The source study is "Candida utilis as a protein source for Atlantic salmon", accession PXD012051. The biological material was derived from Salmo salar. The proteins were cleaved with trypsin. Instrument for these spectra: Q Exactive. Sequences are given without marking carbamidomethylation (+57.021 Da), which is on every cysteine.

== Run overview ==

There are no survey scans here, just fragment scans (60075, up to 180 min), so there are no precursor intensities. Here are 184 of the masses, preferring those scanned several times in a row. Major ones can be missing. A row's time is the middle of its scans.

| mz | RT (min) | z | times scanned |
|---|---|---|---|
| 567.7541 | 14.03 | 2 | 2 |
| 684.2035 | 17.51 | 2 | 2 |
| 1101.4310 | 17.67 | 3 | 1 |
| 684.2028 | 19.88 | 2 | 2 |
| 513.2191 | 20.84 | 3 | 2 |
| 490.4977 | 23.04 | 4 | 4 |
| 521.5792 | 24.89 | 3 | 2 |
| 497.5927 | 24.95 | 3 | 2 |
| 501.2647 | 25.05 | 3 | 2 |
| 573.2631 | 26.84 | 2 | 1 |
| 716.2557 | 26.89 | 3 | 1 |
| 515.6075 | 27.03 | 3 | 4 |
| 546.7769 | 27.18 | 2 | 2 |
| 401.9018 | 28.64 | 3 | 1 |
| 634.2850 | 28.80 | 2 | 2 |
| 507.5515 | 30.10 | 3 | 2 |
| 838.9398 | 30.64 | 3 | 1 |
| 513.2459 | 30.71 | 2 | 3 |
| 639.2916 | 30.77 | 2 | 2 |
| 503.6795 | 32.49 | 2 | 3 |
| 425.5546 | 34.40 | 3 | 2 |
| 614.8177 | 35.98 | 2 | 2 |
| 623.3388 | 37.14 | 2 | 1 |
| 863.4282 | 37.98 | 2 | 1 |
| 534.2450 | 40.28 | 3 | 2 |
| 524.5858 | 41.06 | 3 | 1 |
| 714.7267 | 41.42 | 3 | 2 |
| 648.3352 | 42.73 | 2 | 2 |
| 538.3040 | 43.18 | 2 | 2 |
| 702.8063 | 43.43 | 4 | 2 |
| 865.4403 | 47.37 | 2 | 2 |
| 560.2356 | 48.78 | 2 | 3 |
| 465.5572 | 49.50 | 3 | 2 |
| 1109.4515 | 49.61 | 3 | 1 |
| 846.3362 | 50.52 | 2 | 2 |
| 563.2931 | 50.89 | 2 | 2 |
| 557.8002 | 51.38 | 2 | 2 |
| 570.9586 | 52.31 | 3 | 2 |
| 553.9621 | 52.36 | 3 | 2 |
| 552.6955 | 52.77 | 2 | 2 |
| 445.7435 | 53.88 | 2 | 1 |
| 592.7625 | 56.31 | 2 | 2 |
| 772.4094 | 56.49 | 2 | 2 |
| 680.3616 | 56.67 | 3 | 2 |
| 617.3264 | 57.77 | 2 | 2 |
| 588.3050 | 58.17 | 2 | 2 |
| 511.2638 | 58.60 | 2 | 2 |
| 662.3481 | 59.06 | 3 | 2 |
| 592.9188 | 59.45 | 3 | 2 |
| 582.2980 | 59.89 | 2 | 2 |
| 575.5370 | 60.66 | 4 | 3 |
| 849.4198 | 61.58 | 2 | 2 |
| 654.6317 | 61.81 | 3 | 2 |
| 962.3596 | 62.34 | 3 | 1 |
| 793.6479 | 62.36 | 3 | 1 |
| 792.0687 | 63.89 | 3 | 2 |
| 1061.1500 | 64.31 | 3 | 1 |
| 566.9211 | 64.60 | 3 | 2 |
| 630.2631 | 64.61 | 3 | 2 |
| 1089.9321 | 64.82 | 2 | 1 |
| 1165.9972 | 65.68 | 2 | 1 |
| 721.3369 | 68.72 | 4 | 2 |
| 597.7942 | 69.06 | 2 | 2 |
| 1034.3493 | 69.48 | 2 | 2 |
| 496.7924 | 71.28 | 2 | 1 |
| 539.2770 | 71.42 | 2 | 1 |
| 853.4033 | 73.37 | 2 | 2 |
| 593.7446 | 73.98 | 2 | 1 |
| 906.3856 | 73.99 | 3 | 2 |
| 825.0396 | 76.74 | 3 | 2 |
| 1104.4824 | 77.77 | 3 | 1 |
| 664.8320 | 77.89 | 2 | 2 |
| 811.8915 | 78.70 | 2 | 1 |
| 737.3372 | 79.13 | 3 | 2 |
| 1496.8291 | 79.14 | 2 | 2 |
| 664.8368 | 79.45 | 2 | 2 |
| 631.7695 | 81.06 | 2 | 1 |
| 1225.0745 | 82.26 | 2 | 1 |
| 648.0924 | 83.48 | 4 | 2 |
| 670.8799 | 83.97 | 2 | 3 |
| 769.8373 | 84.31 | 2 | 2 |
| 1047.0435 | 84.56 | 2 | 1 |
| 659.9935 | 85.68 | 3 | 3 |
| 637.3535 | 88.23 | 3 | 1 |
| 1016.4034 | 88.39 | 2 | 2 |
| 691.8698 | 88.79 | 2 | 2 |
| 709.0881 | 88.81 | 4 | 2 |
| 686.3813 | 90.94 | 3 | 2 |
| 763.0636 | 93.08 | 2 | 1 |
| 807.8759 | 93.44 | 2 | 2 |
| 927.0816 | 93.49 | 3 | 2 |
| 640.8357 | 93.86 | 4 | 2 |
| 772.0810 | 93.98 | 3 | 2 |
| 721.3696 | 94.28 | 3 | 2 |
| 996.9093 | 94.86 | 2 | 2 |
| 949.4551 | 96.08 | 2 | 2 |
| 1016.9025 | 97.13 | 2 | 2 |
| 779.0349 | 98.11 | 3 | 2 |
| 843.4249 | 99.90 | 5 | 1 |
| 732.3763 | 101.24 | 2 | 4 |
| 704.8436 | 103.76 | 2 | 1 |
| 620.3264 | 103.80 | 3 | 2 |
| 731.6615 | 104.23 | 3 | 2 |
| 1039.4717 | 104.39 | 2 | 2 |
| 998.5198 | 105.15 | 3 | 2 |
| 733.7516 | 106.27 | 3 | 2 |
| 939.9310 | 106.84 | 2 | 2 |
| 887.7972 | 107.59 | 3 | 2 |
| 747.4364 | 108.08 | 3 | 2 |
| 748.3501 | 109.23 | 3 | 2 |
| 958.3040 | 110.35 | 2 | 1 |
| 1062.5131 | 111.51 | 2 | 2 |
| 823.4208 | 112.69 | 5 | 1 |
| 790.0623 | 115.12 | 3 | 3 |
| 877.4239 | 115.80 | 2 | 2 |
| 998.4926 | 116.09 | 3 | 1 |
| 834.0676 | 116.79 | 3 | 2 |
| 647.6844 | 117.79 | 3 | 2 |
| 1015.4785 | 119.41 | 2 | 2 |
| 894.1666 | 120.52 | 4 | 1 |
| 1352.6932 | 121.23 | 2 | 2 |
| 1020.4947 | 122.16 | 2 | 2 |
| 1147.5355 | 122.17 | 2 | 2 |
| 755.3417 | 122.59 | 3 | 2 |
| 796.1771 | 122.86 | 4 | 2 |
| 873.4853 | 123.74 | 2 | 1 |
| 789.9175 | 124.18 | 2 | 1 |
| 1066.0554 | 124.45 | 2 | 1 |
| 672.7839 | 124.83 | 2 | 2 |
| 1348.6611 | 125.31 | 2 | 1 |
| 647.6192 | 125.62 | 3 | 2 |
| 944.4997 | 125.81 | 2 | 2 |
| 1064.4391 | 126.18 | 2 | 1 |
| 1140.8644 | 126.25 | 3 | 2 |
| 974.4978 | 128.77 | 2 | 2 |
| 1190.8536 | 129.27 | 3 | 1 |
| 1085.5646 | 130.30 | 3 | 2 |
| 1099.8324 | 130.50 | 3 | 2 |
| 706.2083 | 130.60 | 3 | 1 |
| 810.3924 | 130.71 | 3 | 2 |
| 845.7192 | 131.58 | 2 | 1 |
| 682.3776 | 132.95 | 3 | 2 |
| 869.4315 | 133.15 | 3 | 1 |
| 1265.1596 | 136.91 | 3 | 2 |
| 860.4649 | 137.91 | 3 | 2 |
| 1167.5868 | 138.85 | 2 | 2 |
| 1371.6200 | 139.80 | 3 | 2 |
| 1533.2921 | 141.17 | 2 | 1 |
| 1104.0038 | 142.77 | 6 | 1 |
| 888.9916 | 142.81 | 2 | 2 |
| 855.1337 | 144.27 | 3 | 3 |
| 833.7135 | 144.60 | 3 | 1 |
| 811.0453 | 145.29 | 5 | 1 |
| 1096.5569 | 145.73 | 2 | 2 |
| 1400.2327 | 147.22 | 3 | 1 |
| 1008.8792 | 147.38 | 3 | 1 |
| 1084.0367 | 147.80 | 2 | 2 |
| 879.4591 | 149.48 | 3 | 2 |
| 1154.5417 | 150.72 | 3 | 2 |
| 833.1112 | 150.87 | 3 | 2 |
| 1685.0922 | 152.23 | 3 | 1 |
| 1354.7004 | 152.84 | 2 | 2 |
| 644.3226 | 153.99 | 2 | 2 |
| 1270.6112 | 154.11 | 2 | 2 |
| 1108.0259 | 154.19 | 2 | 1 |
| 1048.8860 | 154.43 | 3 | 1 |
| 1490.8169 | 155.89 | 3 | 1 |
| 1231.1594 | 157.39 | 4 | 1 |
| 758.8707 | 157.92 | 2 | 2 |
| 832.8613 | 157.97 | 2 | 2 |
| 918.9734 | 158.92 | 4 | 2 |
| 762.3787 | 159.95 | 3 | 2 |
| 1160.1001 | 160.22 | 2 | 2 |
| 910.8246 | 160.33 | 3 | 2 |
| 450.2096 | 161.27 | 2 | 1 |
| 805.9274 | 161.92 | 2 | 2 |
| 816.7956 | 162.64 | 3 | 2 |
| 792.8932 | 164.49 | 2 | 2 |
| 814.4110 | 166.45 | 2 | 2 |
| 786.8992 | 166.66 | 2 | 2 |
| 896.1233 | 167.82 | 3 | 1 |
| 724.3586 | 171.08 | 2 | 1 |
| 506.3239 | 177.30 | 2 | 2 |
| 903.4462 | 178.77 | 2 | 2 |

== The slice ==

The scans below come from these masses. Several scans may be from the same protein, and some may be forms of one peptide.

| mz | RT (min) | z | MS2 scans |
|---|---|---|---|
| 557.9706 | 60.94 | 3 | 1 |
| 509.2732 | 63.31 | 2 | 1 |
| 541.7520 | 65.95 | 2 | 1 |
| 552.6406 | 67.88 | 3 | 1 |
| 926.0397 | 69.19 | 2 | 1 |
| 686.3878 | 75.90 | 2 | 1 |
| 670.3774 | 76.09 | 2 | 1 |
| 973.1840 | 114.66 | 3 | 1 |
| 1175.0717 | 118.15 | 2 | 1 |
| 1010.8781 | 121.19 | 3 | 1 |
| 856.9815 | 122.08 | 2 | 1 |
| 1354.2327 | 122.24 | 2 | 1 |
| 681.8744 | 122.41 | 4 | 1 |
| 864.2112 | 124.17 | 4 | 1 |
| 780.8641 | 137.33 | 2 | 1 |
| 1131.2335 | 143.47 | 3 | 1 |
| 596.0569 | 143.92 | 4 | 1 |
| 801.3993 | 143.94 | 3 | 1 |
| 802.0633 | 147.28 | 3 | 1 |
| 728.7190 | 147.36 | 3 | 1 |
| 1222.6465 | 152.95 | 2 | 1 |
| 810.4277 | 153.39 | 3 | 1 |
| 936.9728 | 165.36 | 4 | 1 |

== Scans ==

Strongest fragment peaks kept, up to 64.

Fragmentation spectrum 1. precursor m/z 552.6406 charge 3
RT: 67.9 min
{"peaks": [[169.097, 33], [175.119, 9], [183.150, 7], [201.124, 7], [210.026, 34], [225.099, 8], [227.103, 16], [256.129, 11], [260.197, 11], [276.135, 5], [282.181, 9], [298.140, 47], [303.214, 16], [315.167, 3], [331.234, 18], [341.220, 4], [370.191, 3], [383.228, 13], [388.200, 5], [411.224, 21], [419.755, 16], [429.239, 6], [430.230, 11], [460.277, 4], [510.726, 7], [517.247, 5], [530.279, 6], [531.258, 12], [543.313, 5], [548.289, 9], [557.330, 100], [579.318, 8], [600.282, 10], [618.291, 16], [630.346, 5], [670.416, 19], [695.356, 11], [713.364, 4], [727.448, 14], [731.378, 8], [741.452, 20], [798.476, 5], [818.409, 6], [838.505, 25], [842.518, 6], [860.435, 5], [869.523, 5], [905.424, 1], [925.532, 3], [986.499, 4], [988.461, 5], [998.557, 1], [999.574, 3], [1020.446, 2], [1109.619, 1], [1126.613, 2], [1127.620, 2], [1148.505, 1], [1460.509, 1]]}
Suggested sequence: GMKAETLSPAIPEALK (very strong)
From: Apolipoprotein B-100 isoform X1 (apobb.1, A0A1S3M8X5)
Ion assignments: internal PA (169.097), internal LS (201.124), internal PE (227.103), internal SPA (256.129), y2 (260.197), internal PAI (282.181), internal PEA (298.140), y3 (331.234), b4-H2O (370.191), b4 (388.200), internal AIPE (411.224), y8^2 (419.755), internal KAET (430.230), y4 (460.277), b5 (517.247), y5 (557.330), internal PAIPEA (579.318), b6-H2O (600.282), b6 (618.291), y6 (670.416), b7-H2O (713.364), b7 (731.378), y7 (741.452), b8 (818.409), y8 (838.505), y9 (925.532), b10 (986.499)

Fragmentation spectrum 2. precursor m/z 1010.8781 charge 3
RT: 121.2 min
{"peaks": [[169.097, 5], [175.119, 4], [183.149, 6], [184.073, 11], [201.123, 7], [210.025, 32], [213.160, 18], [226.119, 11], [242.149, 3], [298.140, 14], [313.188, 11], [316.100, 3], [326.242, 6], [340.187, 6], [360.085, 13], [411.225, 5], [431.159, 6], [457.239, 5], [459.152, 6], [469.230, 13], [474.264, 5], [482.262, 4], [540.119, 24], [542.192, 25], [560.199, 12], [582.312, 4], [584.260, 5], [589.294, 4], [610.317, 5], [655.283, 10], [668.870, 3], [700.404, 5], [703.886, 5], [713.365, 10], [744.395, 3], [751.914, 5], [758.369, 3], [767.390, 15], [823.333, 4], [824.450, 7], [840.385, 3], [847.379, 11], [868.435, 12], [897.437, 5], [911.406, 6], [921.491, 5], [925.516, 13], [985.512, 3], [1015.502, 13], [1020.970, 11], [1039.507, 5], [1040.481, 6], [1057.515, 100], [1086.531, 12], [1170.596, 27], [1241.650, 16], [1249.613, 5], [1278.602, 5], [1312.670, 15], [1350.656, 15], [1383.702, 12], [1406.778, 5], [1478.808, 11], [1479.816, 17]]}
Suggested sequence: LVLMKDPQPAELAQLAAALPIEEDQQAK (strong)
From: Apolipoprotein B-100 isoform X1 (apobb.1, A0A1S3M8X5)
Ion assignments: internal PA (169.097), y2-NH3 (201.123), b2 (213.160), internal PQ (226.119), internal QL (242.149), internal PAE (298.140), internal LAQ (313.188), b3 (326.242), internal PIE (340.187), internal PAEL (411.225), y4-NH3 (457.239), internal PIEE (469.230), y4 (474.264), internal PAELA (482.262), y5 (589.294), internal PAELAQ (610.317), b6 (700.404), b13^2 (703.886), b15^2 (824.450), y7 (847.379), b8 (925.516), y9-H2O (1039.507), y9-NH3 (1040.481), y9 (1057.515), y10 (1170.596), y11 (1241.650), y12 (1312.670), y13 (1383.702), b13 (1406.778)

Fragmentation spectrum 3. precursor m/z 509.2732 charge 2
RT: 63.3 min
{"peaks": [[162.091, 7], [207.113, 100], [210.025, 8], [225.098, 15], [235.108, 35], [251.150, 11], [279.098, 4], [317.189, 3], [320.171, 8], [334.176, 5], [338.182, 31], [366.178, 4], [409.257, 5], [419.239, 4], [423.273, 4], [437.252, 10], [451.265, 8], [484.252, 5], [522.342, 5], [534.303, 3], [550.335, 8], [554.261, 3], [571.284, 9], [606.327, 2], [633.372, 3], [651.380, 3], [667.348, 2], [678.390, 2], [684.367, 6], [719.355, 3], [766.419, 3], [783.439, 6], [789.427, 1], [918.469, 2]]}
Suggested sequence: SFVISHLTN (very strong)
From: Apolipoprotein B-100 isoform X1 (apobb.1, A0A1S3M8X5)
Ion assignments: a2 (207.113), internal SH (225.098), b2 (235.108), internal HL (251.150), internal ISH-H2O (320.171), b3 (334.176), internal ISH (338.182), internal VISH (437.252), internal ISHL (451.265), y4 (484.252), y5-NH3 (554.261), y5 (571.284), y6 (684.367), b7-H2O (766.419), y7 (783.439)

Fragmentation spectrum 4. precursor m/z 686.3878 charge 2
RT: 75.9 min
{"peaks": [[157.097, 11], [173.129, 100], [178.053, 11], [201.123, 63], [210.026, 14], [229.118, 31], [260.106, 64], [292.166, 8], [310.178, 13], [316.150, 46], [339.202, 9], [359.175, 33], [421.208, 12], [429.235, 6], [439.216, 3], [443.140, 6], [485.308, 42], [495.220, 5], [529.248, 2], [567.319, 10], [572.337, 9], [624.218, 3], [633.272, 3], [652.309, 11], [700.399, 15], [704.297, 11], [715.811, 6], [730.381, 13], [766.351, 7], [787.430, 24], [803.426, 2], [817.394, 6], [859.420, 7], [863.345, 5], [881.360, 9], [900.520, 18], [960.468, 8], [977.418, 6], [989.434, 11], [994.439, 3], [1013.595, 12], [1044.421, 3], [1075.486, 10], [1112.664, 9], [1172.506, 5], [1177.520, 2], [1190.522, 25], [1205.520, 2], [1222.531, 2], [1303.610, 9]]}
Suggested sequence: MQVILSGASPLQK (weak) / MQVLLSGASPLQK (weak)
Leucine and isoleucine cannot be told apart here.
From: Apolipoprotein B-100 isoform X1 (apobb.1, A0A1S3M8X5)
Ion assignments, taking the likeliest candidate: b2 (260.106), internal PLQ (339.202), b3 (359.175), y4 (485.308), y5 (572.337), y7 (700.399), y8 (787.430), y9 (900.520), y10 (1013.595), y11 (1112.664)

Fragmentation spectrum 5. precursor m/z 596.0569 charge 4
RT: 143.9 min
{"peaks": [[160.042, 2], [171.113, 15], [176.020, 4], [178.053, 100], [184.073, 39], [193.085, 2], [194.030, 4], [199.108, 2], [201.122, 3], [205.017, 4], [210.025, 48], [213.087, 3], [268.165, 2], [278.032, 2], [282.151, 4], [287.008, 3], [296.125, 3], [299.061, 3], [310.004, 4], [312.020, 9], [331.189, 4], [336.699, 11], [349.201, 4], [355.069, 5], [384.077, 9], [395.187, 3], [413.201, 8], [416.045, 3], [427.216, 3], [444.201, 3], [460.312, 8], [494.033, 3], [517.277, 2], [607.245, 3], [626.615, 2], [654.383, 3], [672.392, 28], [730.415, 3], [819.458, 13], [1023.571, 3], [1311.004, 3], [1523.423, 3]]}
Suggested sequence: GLEPTVEALFGENGFFPDTVLK with an M+1 precursor (weak) / GLEPTVEALFGEN[Deamidated]GFFPDTVLK (very weak)
The extra dalton could be deamidation or an isotope peak.
From: Apolipoprotein B-100 isoform X1 (apobb.1, A0A1S3M8X5), if the peptide is right
Ion assignments, taking the likeliest candidate: b2 (171.113), y6^2 (336.699), internal PDTV (413.201), internal EPTV (427.216), y4 (460.312), y6-H2O (654.383), y6 (672.392), y7 (819.458)

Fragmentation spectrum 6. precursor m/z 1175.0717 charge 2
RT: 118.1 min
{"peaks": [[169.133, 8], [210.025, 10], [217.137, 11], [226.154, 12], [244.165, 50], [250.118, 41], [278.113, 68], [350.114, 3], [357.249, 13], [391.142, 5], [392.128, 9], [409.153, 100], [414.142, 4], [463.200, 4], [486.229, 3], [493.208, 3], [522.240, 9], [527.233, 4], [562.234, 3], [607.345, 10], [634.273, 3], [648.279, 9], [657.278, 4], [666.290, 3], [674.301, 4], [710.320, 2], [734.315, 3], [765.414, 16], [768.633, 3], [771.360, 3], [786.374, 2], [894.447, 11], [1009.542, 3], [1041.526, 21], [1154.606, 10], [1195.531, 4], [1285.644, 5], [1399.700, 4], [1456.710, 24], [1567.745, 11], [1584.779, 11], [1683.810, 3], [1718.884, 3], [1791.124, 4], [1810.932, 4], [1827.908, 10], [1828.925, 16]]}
Suggested sequence: NYMIGSVQGNMLFEGTSYLPK (very strong)
From: Apolipoprotein B-100 isoform X1 (apobb.1, A0A1S3M8X5)
Ion assignments: y2-H2O (226.154), y2 (244.165), a2 (250.118), b2 (278.113), y3 (357.249), b3-H2O (391.142), b3-NH3 (392.128), b3 (409.153), b4 (522.240), b5-NH3 (562.234), y5 (607.345), b6-H2O (648.279), b6 (666.290), y7 (765.414), y8 (894.447), y9 (1041.526), y10 (1154.606), b11 (1195.531), y11 (1285.644), y12 (1399.700), y13 (1456.710), y14-NH3 (1567.745), y14 (1584.779), y17 (1827.908), y17 isotope (1828.925)

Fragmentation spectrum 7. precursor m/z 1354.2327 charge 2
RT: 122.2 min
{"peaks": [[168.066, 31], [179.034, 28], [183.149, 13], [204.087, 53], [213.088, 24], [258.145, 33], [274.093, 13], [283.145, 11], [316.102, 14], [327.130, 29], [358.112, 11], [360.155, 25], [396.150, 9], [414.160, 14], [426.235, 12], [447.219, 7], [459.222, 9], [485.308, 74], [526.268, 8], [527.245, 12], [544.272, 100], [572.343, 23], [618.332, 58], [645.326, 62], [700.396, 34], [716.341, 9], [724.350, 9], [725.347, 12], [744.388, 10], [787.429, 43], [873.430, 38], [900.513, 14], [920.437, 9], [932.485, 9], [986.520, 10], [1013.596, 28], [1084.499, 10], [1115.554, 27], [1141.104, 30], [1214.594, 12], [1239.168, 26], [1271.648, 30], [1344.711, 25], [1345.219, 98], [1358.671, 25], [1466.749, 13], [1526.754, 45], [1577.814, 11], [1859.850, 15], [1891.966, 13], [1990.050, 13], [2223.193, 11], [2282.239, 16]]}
Suggested sequence: QTPVPEEGREVLMQVILSGASPLQK with an M+1 precursor (weak) / QTPVPEEGREVLMQVLLSGASPLQK with an M+1 precursor (weak)
Leucine and isoleucine cannot be told apart here.
From: Apolipoprotein B-100 isoform X1 (apobb.1, A0A1S3M8X5)
Ion assignments, taking the likeliest candidate: b2-NH3 (213.088), y2-NH3 (258.145), b4 (426.235), y4 (485.308), y5 (572.343), y7 (700.396), b13-NH3^2 (725.347), y8 (787.429), y9 (900.513), y10 (1013.596), y21^2 (1141.104), y23^2 (1239.168), b24-H2O^2 (1271.648), p-H2O^2 (1344.711), p-NH3^2 (1345.219), b13 (1466.749), b18-NH3 (1990.050)

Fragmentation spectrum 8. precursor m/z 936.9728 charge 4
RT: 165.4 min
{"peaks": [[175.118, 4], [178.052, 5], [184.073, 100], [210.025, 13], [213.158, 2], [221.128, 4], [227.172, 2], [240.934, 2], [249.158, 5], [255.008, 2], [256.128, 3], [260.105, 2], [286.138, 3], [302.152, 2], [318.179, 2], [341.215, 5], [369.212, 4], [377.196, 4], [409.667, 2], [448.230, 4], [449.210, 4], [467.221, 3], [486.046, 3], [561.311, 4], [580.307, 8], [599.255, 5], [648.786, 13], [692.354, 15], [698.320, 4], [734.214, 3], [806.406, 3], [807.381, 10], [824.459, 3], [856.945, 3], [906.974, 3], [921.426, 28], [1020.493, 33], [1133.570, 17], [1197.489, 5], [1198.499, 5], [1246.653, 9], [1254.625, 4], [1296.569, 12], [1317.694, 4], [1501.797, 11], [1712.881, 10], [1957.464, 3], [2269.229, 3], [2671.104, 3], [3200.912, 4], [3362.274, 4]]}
Suggested sequence: TFDNSAFEVDAVVFAM[Oxidation]GLVPNPSALLVNDMLAMAR with an M+3 precursor (strong)
From: Apolipoprotein B-100 isoform X1 (apobb.1, A0A1S3M8X5)
Ion assignments: y1 (175.118), internal LV (213.158), a2 (221.128), internal PSA (256.128), internal VDA (286.138), internal VFA (318.179), internal PSAL (369.212), y3 (377.196), y4 (448.230), internal PNPSA (467.221), y5 (561.311), internal PNPSAL (580.307), y6 (692.354), y7 (807.381), y16^2 (856.945), y8 (921.426), y9 (1020.493), y10 (1133.570), b11 (1197.489), b11 isotope (1198.499), y11 (1246.653), b12 (1296.569), y12 (1317.694), y14 (1501.797), y16 (1712.881)

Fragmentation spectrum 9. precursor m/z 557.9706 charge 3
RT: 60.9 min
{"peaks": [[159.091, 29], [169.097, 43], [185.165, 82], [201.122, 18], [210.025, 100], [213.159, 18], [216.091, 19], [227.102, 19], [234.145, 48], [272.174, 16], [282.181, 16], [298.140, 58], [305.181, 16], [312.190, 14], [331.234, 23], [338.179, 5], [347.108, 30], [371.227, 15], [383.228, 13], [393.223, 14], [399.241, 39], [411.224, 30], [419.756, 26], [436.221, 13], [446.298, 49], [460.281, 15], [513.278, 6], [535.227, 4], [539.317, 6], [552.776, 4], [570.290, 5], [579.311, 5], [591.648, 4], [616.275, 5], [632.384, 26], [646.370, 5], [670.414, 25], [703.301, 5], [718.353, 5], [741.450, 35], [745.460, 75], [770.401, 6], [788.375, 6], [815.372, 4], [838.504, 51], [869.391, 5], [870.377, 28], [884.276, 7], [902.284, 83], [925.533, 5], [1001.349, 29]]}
Relative to scan 1, this peptide measures about 15.99 Da heavier. Recurring here: that scan's y3, y4, y6, y7, y8, y8^2 and y9.
Suggested sequence: GM[Oxidation]KAETLSPAIPEALK (strong)
From: Apolipoprotein B-100 isoform X1 (apobb.1, A0A1S3M8X5)
Ion assignments: y3 (331.234), y7^2 (371.227), y8^2 (419.756), y4 (460.281), y5-H2O (539.317), b6-CH4SO (570.290), b6-H2O (616.275), y6 (670.414), y7 (741.450), b8-CH4SO (770.401), y8 (838.504), y9 (925.533)

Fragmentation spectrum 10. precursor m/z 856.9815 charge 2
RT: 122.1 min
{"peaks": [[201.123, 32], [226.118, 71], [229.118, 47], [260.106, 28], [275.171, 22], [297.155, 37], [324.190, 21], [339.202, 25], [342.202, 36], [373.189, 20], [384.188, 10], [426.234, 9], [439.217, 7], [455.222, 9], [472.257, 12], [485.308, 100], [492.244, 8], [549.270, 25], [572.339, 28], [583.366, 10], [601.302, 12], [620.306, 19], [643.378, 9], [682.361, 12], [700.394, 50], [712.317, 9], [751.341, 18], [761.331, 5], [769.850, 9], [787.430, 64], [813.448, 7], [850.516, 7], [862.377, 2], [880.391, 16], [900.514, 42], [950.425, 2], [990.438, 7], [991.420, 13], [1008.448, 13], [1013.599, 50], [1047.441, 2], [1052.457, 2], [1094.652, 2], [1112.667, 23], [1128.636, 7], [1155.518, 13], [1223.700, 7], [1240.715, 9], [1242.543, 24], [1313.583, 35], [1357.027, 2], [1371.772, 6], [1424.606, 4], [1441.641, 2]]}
Suggested sequence: EVLMQVILSGASPLQK (weak) / EVLMQVLLSGASPLQK (weak)
Leucine and isoleucine cannot be told apart here.
From: Apolipoprotein B-100 isoform X1 (apobb.1, A0A1S3M8X5)
Ion assignments, taking the likeliest candidate: a2 (201.123), b2 (229.118), internal MQ (260.106), y2 (275.171), b3-H2O (324.190), internal PLQ (339.202), b3 (342.202), internal LMQ (373.189), internal SPLQ (426.234), internal VLMQ (472.257), y4 (485.308), y5 (572.339), b5 (601.302), y6 (643.378), b6-H2O (682.361), y7 (700.394), y8 (787.430), b7 (813.448), y9 (900.514), y10 (1013.599), y11-H2O (1094.652), y11 (1112.667), y12-NH3 (1223.700), y12 (1240.715), y13 (1371.772)

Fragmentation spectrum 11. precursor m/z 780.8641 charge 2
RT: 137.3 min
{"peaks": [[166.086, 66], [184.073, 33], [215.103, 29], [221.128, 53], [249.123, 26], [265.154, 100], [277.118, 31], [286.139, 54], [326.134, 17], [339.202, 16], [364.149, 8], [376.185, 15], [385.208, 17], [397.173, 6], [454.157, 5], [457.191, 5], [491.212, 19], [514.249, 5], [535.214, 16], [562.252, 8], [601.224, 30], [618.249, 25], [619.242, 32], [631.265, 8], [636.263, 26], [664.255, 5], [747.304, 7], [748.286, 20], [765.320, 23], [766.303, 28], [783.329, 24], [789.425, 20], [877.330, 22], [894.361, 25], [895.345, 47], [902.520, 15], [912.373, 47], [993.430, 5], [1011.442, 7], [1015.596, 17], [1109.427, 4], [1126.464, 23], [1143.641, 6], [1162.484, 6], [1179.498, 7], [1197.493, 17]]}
Suggested sequence: TFDNSAFEVDAVVF (very strong)
From: Apolipoprotein B-100 isoform X1 (apobb.1, A0A1S3M8X5)
Ion assignments: y1 (166.086), internal VD (215.103), a2 (221.128), b2 (249.123), y2 (265.154), internal FE (277.118), internal VDA (286.139), b3 (364.149), internal FEV (376.185), internal VDAV (385.208), internal FEVD (491.212), b6-H2O (618.249), b6 (636.263), b7-H2O (765.320), b7-NH3 (766.303), b7 (783.329), b8-H2O (894.361), b8-NH3 (895.345), b8 (912.373), b9-H2O (993.430), b9 (1011.442), b10 (1126.464), b11-H2O (1179.498), b11 (1197.493)

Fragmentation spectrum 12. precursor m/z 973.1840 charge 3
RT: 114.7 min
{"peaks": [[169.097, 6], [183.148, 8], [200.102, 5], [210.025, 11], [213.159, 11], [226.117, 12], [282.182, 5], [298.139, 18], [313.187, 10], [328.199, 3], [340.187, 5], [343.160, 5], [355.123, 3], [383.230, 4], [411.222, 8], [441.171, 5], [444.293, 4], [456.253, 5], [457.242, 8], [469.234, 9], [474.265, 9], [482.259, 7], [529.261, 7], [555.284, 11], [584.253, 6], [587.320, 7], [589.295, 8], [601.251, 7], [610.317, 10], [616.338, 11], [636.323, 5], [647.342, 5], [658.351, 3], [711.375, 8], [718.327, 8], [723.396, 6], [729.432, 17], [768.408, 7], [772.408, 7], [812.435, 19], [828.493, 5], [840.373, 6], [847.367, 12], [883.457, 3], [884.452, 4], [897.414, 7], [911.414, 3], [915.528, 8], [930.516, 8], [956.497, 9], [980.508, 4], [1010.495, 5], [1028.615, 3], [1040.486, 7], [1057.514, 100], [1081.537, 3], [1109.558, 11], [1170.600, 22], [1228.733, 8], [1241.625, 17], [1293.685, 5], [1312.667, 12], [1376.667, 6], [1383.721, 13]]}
Compared with scan 2, the neutral mass is about 113.08 Da lighter. Shared peaks include that scan's y4, y5, y7, y9, y10, y11, y12 and y13. Shifted by that mass, divided by the ion's charge: that scan's b3 to 213.159 (b2 here), b6 to 587.320 (b5 here), b8 to 812.435 (b7 here), b13 to 1293.685 (b12 here), b13^2 to 647.342 (b12^2 here).
Suggested sequence: VLMKDPQPAELAQLAAALPIEEDQQAK (very strong)
From: Apolipoprotein B-100 isoform X1 (apobb.1, A0A1S3M8X5)
Ion assignments: internal PA (169.097), internal AQ (200.102), b2 (213.159), internal PQ (226.117), internal ALP (282.182), internal PAE (298.139), internal LAQ (313.187), y3-H2O (328.199), internal PIE (340.187), internal PAEL (411.222), y4-H2O (456.253), y4-NH3 (457.242), y4 (474.265), b9-NH3^2 (482.259), y9^2 (529.261), b10^2 (555.284), internal PIEED (584.253), b5 (587.320), y5 (589.295), internal PAELAQ (610.317), b12^2 (647.342), b13^2 (711.375), y6 (718.327), b7 (812.435), y7 (847.367), b9 (980.508), y9-NH3 (1040.486), y9 (1057.514), b10 (1109.558), y10 (1170.600), y11 (1241.625), b12 (1293.685), y12 (1312.667), y13 (1383.721)

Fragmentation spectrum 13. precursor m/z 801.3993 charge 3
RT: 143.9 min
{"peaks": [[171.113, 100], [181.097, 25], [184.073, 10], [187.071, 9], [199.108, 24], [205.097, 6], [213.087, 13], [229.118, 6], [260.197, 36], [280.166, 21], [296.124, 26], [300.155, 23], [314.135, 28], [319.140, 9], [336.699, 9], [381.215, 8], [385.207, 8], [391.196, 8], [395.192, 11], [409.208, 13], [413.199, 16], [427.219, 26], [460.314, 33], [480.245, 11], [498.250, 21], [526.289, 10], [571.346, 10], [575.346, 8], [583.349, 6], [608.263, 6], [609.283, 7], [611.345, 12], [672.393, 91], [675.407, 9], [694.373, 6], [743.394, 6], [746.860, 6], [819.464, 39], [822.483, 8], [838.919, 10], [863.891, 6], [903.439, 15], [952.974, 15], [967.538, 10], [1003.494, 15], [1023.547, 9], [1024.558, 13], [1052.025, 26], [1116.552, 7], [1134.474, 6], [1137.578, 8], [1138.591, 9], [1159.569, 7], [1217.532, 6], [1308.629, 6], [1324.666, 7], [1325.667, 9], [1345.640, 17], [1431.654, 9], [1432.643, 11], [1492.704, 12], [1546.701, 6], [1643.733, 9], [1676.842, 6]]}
Suggested sequence: GLEPTVEALFGENGFFPDTVLK with a sodium ion in place of a proton (+21.982 Da); the site is not settled (strong)
From: Apolipoprotein B-100 isoform X1 (apobb.1, A0A1S3M8X5)
Ion assignments: b2 (171.113), internal PT-H2O (181.097), internal PT (199.108), internal FG (205.097), internal PD (213.087), internal VE (229.118), y2 (260.197), internal PDT-H2O (296.124), b3 (300.155), internal PDT (314.135), internal NGF (319.140), y6^2 (336.699), internal EPTV (427.219), y4 (460.314), b5-H2O (480.245), b5 (498.250), internal PDTVL (526.289), y5 (575.346), y6 (672.393), y13^2 (746.860), y7 (819.464), y15^2 (838.919), y16^2 (903.439), y17^2 (952.974), y18^2 (1003.494), y9 (1023.547), y19^2 (1052.025), y20^2 (1116.552), y12 (1345.640), y13 (1492.704), y15 (1676.842)

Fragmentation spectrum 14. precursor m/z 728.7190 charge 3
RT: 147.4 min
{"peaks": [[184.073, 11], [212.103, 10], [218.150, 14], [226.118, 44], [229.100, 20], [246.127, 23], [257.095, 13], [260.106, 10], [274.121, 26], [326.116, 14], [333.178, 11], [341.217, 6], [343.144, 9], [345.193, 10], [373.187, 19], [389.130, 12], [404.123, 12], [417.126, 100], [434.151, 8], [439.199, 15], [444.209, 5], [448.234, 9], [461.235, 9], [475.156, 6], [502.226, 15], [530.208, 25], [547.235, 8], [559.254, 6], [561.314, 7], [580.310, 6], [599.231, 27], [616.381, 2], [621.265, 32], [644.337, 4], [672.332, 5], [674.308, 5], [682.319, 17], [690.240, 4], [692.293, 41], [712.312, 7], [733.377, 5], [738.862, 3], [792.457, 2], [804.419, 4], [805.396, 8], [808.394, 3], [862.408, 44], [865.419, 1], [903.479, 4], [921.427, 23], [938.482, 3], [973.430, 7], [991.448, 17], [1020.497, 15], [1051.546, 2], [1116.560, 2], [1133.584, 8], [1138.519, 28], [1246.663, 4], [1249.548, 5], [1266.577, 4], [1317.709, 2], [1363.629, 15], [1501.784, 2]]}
Suggested sequence: AMGLVPNPSALLVNDMLAMAR (strong)
From: Apolipoprotein B-100 isoform X1 (apobb.1, A0A1S3M8X5)
Ion assignments: b3 (260.106), a4 (345.193), b4 (373.187), y4 (448.234), y5 (561.314), y8 (921.427), b10 (938.482), y9 (1020.497), b11 (1051.546), y10-NH3 (1116.560), y10 (1133.584), y11 (1246.663), y12 (1317.709), y14 (1501.784)

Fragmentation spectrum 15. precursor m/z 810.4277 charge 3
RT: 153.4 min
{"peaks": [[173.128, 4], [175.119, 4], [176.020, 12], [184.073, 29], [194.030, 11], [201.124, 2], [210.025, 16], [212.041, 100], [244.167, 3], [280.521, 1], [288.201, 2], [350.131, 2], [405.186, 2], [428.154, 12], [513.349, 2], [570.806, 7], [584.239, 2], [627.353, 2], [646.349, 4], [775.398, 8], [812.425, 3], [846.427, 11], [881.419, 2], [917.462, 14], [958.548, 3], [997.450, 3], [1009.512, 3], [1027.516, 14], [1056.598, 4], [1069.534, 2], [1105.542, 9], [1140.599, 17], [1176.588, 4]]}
Suggested sequence: [Formyl]-SFVISHLTNILASTAAETQELR (moderate) / SFVIS[Formyl]HLTNILASTAAETQELR (very weak) / S[Formyl]FVISHLTNILASTAAETQELR (very weak)
The site of the modification is ambiguous.
From: Apolipoprotein B-100 isoform X1 (apobb.1, A0A1S3M8X5)
Ion assignments, taking the likeliest candidate: y1 (175.119), y2 (288.201), b10^2 (570.806), b11^2 (627.353), y5 (646.349), y6 (775.398), b7 (812.425), y7 (846.427), y8 (917.462), b9-H2O (1009.512), b9 (1027.516), y10 (1105.542), b10 (1140.599), y11 (1176.588)

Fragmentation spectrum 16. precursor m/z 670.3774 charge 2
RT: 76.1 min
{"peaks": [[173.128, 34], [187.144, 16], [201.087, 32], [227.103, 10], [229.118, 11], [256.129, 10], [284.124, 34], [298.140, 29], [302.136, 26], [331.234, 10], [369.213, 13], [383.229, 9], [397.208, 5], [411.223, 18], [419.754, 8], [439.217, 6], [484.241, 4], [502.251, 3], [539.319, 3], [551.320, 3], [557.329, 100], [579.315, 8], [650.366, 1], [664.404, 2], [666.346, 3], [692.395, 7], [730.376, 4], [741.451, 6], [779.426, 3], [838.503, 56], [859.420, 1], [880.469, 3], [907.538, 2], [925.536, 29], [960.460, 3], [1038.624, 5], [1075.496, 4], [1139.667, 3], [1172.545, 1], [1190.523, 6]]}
Relative to scan 1, the neutral mass is about 316.16 Da lighter. Recurring here: scan 1's y3, y5, y7, y8, y8^2 and y9. Shifted by that mass: that scan's b5 to 201.087 (b2 here), b6 to 302.136 (b3 here), b8 to 502.251 (b5 here).
Suggested sequence: AETLSPAIPEALK (very strong)
From: Apolipoprotein B-100 isoform X1 (apobb.1, A0A1S3M8X5)
Ion assignments: b2 (201.087), internal PE (227.103), internal SPA (256.129), b3-H2O (284.124), internal PEA (298.140), b3 (302.136), y3 (331.234), internal LSPA (369.213), b4-H2O (397.208), internal AIPE (411.223), y8^2 (419.754), b5-H2O (484.241), b5 (502.251), y5-H2O (539.319), y5 (557.329), internal PAIPEA (579.315), y7 (741.451), y8 (838.503), y9 (925.536), y10 (1038.624), y11 (1139.667)

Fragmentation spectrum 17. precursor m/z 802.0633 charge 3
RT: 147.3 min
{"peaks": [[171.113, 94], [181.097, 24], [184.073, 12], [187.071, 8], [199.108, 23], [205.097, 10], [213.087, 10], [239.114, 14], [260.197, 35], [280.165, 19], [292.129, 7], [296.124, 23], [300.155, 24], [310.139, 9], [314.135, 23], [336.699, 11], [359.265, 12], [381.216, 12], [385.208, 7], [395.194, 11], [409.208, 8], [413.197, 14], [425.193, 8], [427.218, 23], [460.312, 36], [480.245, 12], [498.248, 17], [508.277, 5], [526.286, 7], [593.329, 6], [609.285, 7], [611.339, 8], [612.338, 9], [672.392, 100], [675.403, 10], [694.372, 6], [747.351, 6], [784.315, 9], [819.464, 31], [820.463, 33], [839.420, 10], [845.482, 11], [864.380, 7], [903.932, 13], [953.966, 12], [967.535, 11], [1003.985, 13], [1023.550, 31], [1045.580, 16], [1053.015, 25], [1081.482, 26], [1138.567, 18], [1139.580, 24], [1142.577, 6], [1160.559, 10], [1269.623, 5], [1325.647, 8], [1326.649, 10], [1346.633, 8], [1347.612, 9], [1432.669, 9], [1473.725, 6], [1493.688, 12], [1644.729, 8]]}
Suggested sequence: GLEPTVEALFGENGFFPDTVLK + an aluminium ion in place of three protons (+23.958 Da) (site open) (weak)
From: Apolipoprotein B-100 isoform X1 (apobb.1, A0A1S3M8X5), if the peptide is right
Ion assignments: b2 (171.113), internal PT-H2O (181.097), internal PT (199.108), internal FG (205.097), internal PD (213.087), y2 (260.197), internal PDT-H2O (296.124), b3 (300.155), internal PDT (314.135), y6^2 (336.699), y3 (359.265), internal EPTV (427.218), y4 (460.312), b5-H2O (480.245), internal PDTVL (526.286), internal PTVEAL (611.339), y6 (672.392), y7 (819.464), y7 isotope (820.463), y17^2 (953.966), y9 (1023.550), y19^2 (1053.015), y12 (1347.612)

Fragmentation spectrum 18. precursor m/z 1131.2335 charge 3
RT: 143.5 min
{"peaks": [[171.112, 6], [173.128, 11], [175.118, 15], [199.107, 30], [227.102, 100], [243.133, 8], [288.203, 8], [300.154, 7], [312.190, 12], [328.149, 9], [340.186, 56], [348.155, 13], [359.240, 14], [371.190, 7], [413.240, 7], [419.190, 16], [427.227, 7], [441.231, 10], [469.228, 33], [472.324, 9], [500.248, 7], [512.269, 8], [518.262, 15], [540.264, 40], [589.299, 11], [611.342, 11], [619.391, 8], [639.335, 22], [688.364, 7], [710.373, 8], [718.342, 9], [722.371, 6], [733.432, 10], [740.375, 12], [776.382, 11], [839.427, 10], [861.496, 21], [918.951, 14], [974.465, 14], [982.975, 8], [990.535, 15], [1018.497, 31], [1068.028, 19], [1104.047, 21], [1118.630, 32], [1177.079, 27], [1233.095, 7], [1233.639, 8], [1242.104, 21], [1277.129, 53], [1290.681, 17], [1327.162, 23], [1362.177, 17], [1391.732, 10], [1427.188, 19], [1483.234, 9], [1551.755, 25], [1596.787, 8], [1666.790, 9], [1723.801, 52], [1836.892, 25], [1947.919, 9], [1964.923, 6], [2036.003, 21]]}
Suggested sequence: VTPEIEAVAEFAVAQLGDCTGDKEQNFLALR (very strong)
From: Apolipoprotein B-100 isoform X1 (apobb.1, A0A1S3M8X5)
Ion assignments: internal AV (171.112), a2 (173.128), y1 (175.118), internal TP (199.107), internal PE (227.102), internal EI (243.133), y2 (288.203), internal EAV (300.154), internal TPE (328.149), internal PEI (340.186), internal AEF (348.155), y3 (359.240), internal EAVA (371.190), internal IEAV (413.240), internal AEFA (419.190), internal TPEI (441.231), internal PEIE (469.228), y4 (472.324), internal KEQN (500.248), internal PEIEA (540.264), y5 (619.391), internal PEIEAV (639.335), b7-H2O (722.371), y6 (733.432), b7 (740.375), y13^2 (776.382), y7 (861.496), y16^2 (918.951), y17-NH3^2 (974.465), y17^2 (982.975), y8 (990.535), y18^2 (1018.497), y19^2 (1068.028), y9 (1118.630), y21^2 (1177.079), y22-NH3^2 (1233.095), y23^2 (1277.129), y11 (1290.681), y25^2 (1362.177), y12 (1391.732), y27^2 (1483.234), y13 (1551.755), y14 (1666.790), y15 (1723.801), y16 (1836.892), y17-NH3 (1947.919), y17 (1964.923), y18 (2036.003)

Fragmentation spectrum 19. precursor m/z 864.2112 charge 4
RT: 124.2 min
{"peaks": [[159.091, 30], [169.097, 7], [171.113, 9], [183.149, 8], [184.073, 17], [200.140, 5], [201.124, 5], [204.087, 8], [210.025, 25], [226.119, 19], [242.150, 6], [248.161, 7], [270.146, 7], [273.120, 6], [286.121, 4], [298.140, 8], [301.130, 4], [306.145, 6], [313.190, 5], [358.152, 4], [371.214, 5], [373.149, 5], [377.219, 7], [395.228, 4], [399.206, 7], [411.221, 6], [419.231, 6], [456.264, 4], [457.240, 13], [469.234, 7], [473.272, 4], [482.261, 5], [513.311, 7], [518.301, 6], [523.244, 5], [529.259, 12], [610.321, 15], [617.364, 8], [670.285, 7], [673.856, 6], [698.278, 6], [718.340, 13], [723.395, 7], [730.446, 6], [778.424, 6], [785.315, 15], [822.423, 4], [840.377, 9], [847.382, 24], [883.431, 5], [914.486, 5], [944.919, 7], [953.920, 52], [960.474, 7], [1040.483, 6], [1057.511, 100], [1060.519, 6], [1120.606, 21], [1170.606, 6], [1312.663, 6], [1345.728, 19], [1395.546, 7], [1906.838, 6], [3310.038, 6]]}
Suggested sequence: VAAYLVLM[Oxidation]KDPQ[Deamidated]PAELAQLAAALPIEEDQQAK with an M+2 precursor (weak) / VAAYLVLM[Oxidation]KDPQPAELAQLAAALPIEEDQQAK with an M+3 precursor (very weak)
The extra dalton could be deamidation or an isotope peak.
From: Apolipoprotein B-100 isoform X1 (apobb.1, A0A1S3M8X5)
Ion assignments, taking the likeliest candidate: b2 (171.113), y2-H2O (200.140), y2-NH3 (201.124), b3 (242.150), internal Q[Deamidated]PA (298.140), internal AAY (306.145), internal LAQ (313.190), internal PAEL (411.221), internal AAYL (419.231), y4-NH3 (457.240), internal PIEE (469.234), internal PAELA (482.261), b5 (518.301), y9^2 (529.259), internal PAELAQ (610.321), b6 (617.364), b12^2 (673.856), y6 (718.340), b7 (730.446), b15^2 (822.423), y7 (847.382), b17^2 (914.486), y8 (960.474), y9-NH3 (1040.483), y9 (1057.511), b10 (1120.606), y10 (1170.606), y12 (1312.663)

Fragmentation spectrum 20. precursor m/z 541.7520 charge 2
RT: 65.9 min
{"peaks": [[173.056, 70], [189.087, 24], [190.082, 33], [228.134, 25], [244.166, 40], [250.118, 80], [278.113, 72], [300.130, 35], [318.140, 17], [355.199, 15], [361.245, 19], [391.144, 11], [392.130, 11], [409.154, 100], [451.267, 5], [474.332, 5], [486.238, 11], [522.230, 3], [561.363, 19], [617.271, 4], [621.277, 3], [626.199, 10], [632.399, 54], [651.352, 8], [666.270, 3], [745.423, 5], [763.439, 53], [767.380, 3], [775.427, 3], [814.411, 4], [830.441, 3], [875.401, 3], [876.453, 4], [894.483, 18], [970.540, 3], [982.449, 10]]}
Relative to scan 6, this peptide measures about 1266.64 Da lighter. Shared peaks include that scan's b2 and b3. Shifted by that mass: scan 6's y14 to 318.140 (y3 here).
Suggested sequence: NYMIGSVQGN (very strong)
From: Apolipoprotein B-100 isoform X1 (apobb.1, A0A1S3M8X5)
Ion assignments: y2-NH3 (173.056), y2 (190.082), internal VQ (228.134), a2 (250.118), b2 (278.113), y3-H2O (300.130), y3 (318.140), b3-H2O (391.144), b3-NH3 (392.130), b3 (409.154), b8-H2O (875.401)

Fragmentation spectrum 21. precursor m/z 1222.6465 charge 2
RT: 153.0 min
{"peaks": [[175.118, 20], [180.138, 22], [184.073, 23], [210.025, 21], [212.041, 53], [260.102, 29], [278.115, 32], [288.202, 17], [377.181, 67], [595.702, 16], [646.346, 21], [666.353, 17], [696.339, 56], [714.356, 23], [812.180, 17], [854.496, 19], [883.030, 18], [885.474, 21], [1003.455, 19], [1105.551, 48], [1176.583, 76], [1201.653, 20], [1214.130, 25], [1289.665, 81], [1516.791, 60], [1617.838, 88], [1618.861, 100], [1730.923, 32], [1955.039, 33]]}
Suggested sequence: [Carbamyl]-SFVISHLTNILASTAAETQELR (strong)
From: Apolipoprotein B-100 isoform X1 (apobb.1, A0A1S3M8X5)
Ion assignments: y1 (175.118), b2-H2O (260.102), b2 (278.115), y2 (288.202), b3 (377.181), y5 (646.346), b6-H2O (696.339), b6 (714.356), y10 (1105.551), y11 (1176.583), p-NH3^2 (1214.130), y12 (1289.665), y14 (1516.791), y15 (1617.838), y16 (1730.923)

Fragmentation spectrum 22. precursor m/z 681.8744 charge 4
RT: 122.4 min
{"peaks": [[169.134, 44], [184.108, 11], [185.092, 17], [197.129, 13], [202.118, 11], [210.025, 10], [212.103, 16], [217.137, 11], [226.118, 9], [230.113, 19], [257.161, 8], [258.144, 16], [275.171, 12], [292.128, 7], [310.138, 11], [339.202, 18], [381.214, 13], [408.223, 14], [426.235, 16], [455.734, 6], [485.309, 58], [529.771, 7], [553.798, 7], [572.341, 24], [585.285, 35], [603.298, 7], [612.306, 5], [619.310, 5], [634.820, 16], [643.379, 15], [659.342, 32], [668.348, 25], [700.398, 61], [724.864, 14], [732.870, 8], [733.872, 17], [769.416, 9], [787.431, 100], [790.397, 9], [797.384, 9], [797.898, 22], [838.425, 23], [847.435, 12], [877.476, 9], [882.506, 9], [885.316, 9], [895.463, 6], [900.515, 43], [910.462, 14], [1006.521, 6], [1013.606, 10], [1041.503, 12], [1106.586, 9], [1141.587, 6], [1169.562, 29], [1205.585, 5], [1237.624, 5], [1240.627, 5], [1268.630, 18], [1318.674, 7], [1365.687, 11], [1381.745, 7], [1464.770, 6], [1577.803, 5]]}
Suggested sequence: QTPVPEEGREVLM[Oxidation]QVILSGASPLQK with an M+2 precursor (weak) / QTPVPEEGREVLM[Oxidation]QVLLSGASPLQK with an M+2 precursor (weak)
Leucine and isoleucine cannot be told apart here.
From: Apolipoprotein B-100 isoform X1 (apobb.1, A0A1S3M8X5)
Ion assignments, taking the likeliest candidate: internal PV-CO (169.134), internal SP (185.092), internal PV (197.129), a2 (202.118), b2-H2O (212.103), b2 (230.113), y2-H2O (257.161), y2-NH3 (258.144), y2 (275.171), b3-NH3 (310.138), internal PLQ (339.202), b4-H2O (408.223), b4 (426.235), y4 (485.309), y5 (572.341), b11-NH3^2 (603.298), y6 (643.379), b12-H2O^2 (659.342), b12^2 (668.348), y7 (700.398), y8-H2O (769.416), y8 (787.431), b14-NH3^2 (797.384), y9-H2O (882.506), y9 (900.515), y10 (1013.606), b11-NH3 (1205.585), b12-NH3 (1318.674)

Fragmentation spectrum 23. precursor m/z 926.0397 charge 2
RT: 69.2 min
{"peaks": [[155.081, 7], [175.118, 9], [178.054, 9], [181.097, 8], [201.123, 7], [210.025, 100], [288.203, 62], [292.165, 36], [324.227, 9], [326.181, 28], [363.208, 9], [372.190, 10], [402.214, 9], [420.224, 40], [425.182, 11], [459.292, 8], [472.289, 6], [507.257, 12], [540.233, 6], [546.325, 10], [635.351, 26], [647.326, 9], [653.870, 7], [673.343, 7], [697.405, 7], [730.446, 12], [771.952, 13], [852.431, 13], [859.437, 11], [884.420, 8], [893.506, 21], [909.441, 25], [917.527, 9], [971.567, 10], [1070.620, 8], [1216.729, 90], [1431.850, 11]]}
Suggested sequence: YKQSKPILYALSNVVK (very strong)
From: Apolipoprotein B-100 isoform X1 (apobb.1, A0A1S3M8X5)
Ion assignments: internal LS (201.123), b2 (292.165), internal PIL (324.227), b3-H2O (402.214), b3 (420.224), y4 (459.292), internal KQSK (472.289), b4 (507.257), y5 (546.325), b5 (635.351), y7 (730.446), y14-NH3^2 (771.952), y8 (893.506), p-NH3^2 (917.527), y11 (1216.729), y13 (1431.850)

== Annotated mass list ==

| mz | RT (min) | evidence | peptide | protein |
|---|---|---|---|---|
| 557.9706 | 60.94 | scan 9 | GM[Oxidation]KAETLSPAIPEALK | apobb.1 |
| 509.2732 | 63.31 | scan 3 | SFVISHLTN | apobb.1 |
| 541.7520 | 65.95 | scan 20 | NYMIGSVQGN | apobb.1 |
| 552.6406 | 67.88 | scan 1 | GMKAETLSPAIPEALK | apobb.1 |
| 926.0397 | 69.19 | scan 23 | YKQSKPILYALSNVVK | apobb.1 |
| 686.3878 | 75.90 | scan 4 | MQVILSGASPLQK (I or L uncertain) | apobb.1 |
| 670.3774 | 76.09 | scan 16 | AETLSPAIPEALK | apobb.1 |
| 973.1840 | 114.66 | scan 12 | VLMKDPQPAELAQLAAALPIEEDQQAK | apobb.1 |
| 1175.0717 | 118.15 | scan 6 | NYMIGSVQGNMLFEGTSYLPK | apobb.1 |
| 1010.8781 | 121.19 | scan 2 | LVLMKDPQPAELAQLAAALPIEEDQQAK | apobb.1 |
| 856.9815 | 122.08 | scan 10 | EVLMQVILSGASPLQK (I or L uncertain) | apobb.1 |
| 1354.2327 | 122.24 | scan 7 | QTPVPEEGREVLMQVILSGASPLQK with an M+1 precursor (I or L uncertain) | apobb.1 |
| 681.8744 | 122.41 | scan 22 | QTPVPEEGREVLM[Oxidation]QVILSGASPLQK with an M+2 precursor (I or L uncertain) | apobb.1 |
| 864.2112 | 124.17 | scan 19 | VAAYLVLM[Oxidation]KDPQ[Deamidated]PAELAQLAAALPIEEDQQAK with an M+2 precursor (uncertain) | apobb.1 |
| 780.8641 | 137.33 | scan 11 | TFDNSAFEVDAVVF | apobb.1 |
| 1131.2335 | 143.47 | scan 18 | VTPEIEAVAEFAVAQLGDCTGDKEQNFLALR | apobb.1 |
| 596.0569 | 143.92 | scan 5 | GLEPTVEALFGENGFFPDTVLK with an M+1 precursor (only a guess) | apobb.1, if the peptide is right |
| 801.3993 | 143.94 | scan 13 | GLEPTVEALFGENGFFPDTVLK with a sodium ion in place of a proton (+21.982 Da); the site is not settled | apobb.1 |
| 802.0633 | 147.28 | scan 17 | GLEPTVEALFGENGFFPDTVLK with an aluminium ion in place of three protons (+23.958 Da); the site is not settled (only a guess) | apobb.1, if the peptide is right |
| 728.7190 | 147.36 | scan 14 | AMGLVPNPSALLVNDMLAMAR | apobb.1 |
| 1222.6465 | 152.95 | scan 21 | [Carbamyl]-SFVISHLTNILASTAAETQELR | apobb.1 |
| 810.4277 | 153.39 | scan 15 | [Formyl]-SFVISHLTNILASTAAETQELR (site uncertain) | apobb.1 |
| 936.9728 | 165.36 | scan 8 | TFDNSAFEVDAVVFAM[Oxidation]GLVPNPSALLVNDMLAMAR with an M+3 precursor | apobb.1 |

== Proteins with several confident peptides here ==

- Scans 1, 2, 3, 4, 6, 7, 8, 9, 10, 11, 12, 13, 14, 15, 16, 18, 19, 20, 21, 22 and 23: 18 peptides of Apolipoprotein B-100 isoform X1 (apobb.1, A0A1S3M8X5). These scans cover residues 343-358, 386-436, 445-475, 518-542, 544-597, 621-641 and 667-688 of its 3630 residues. Scans 5 and 17 may belong here too.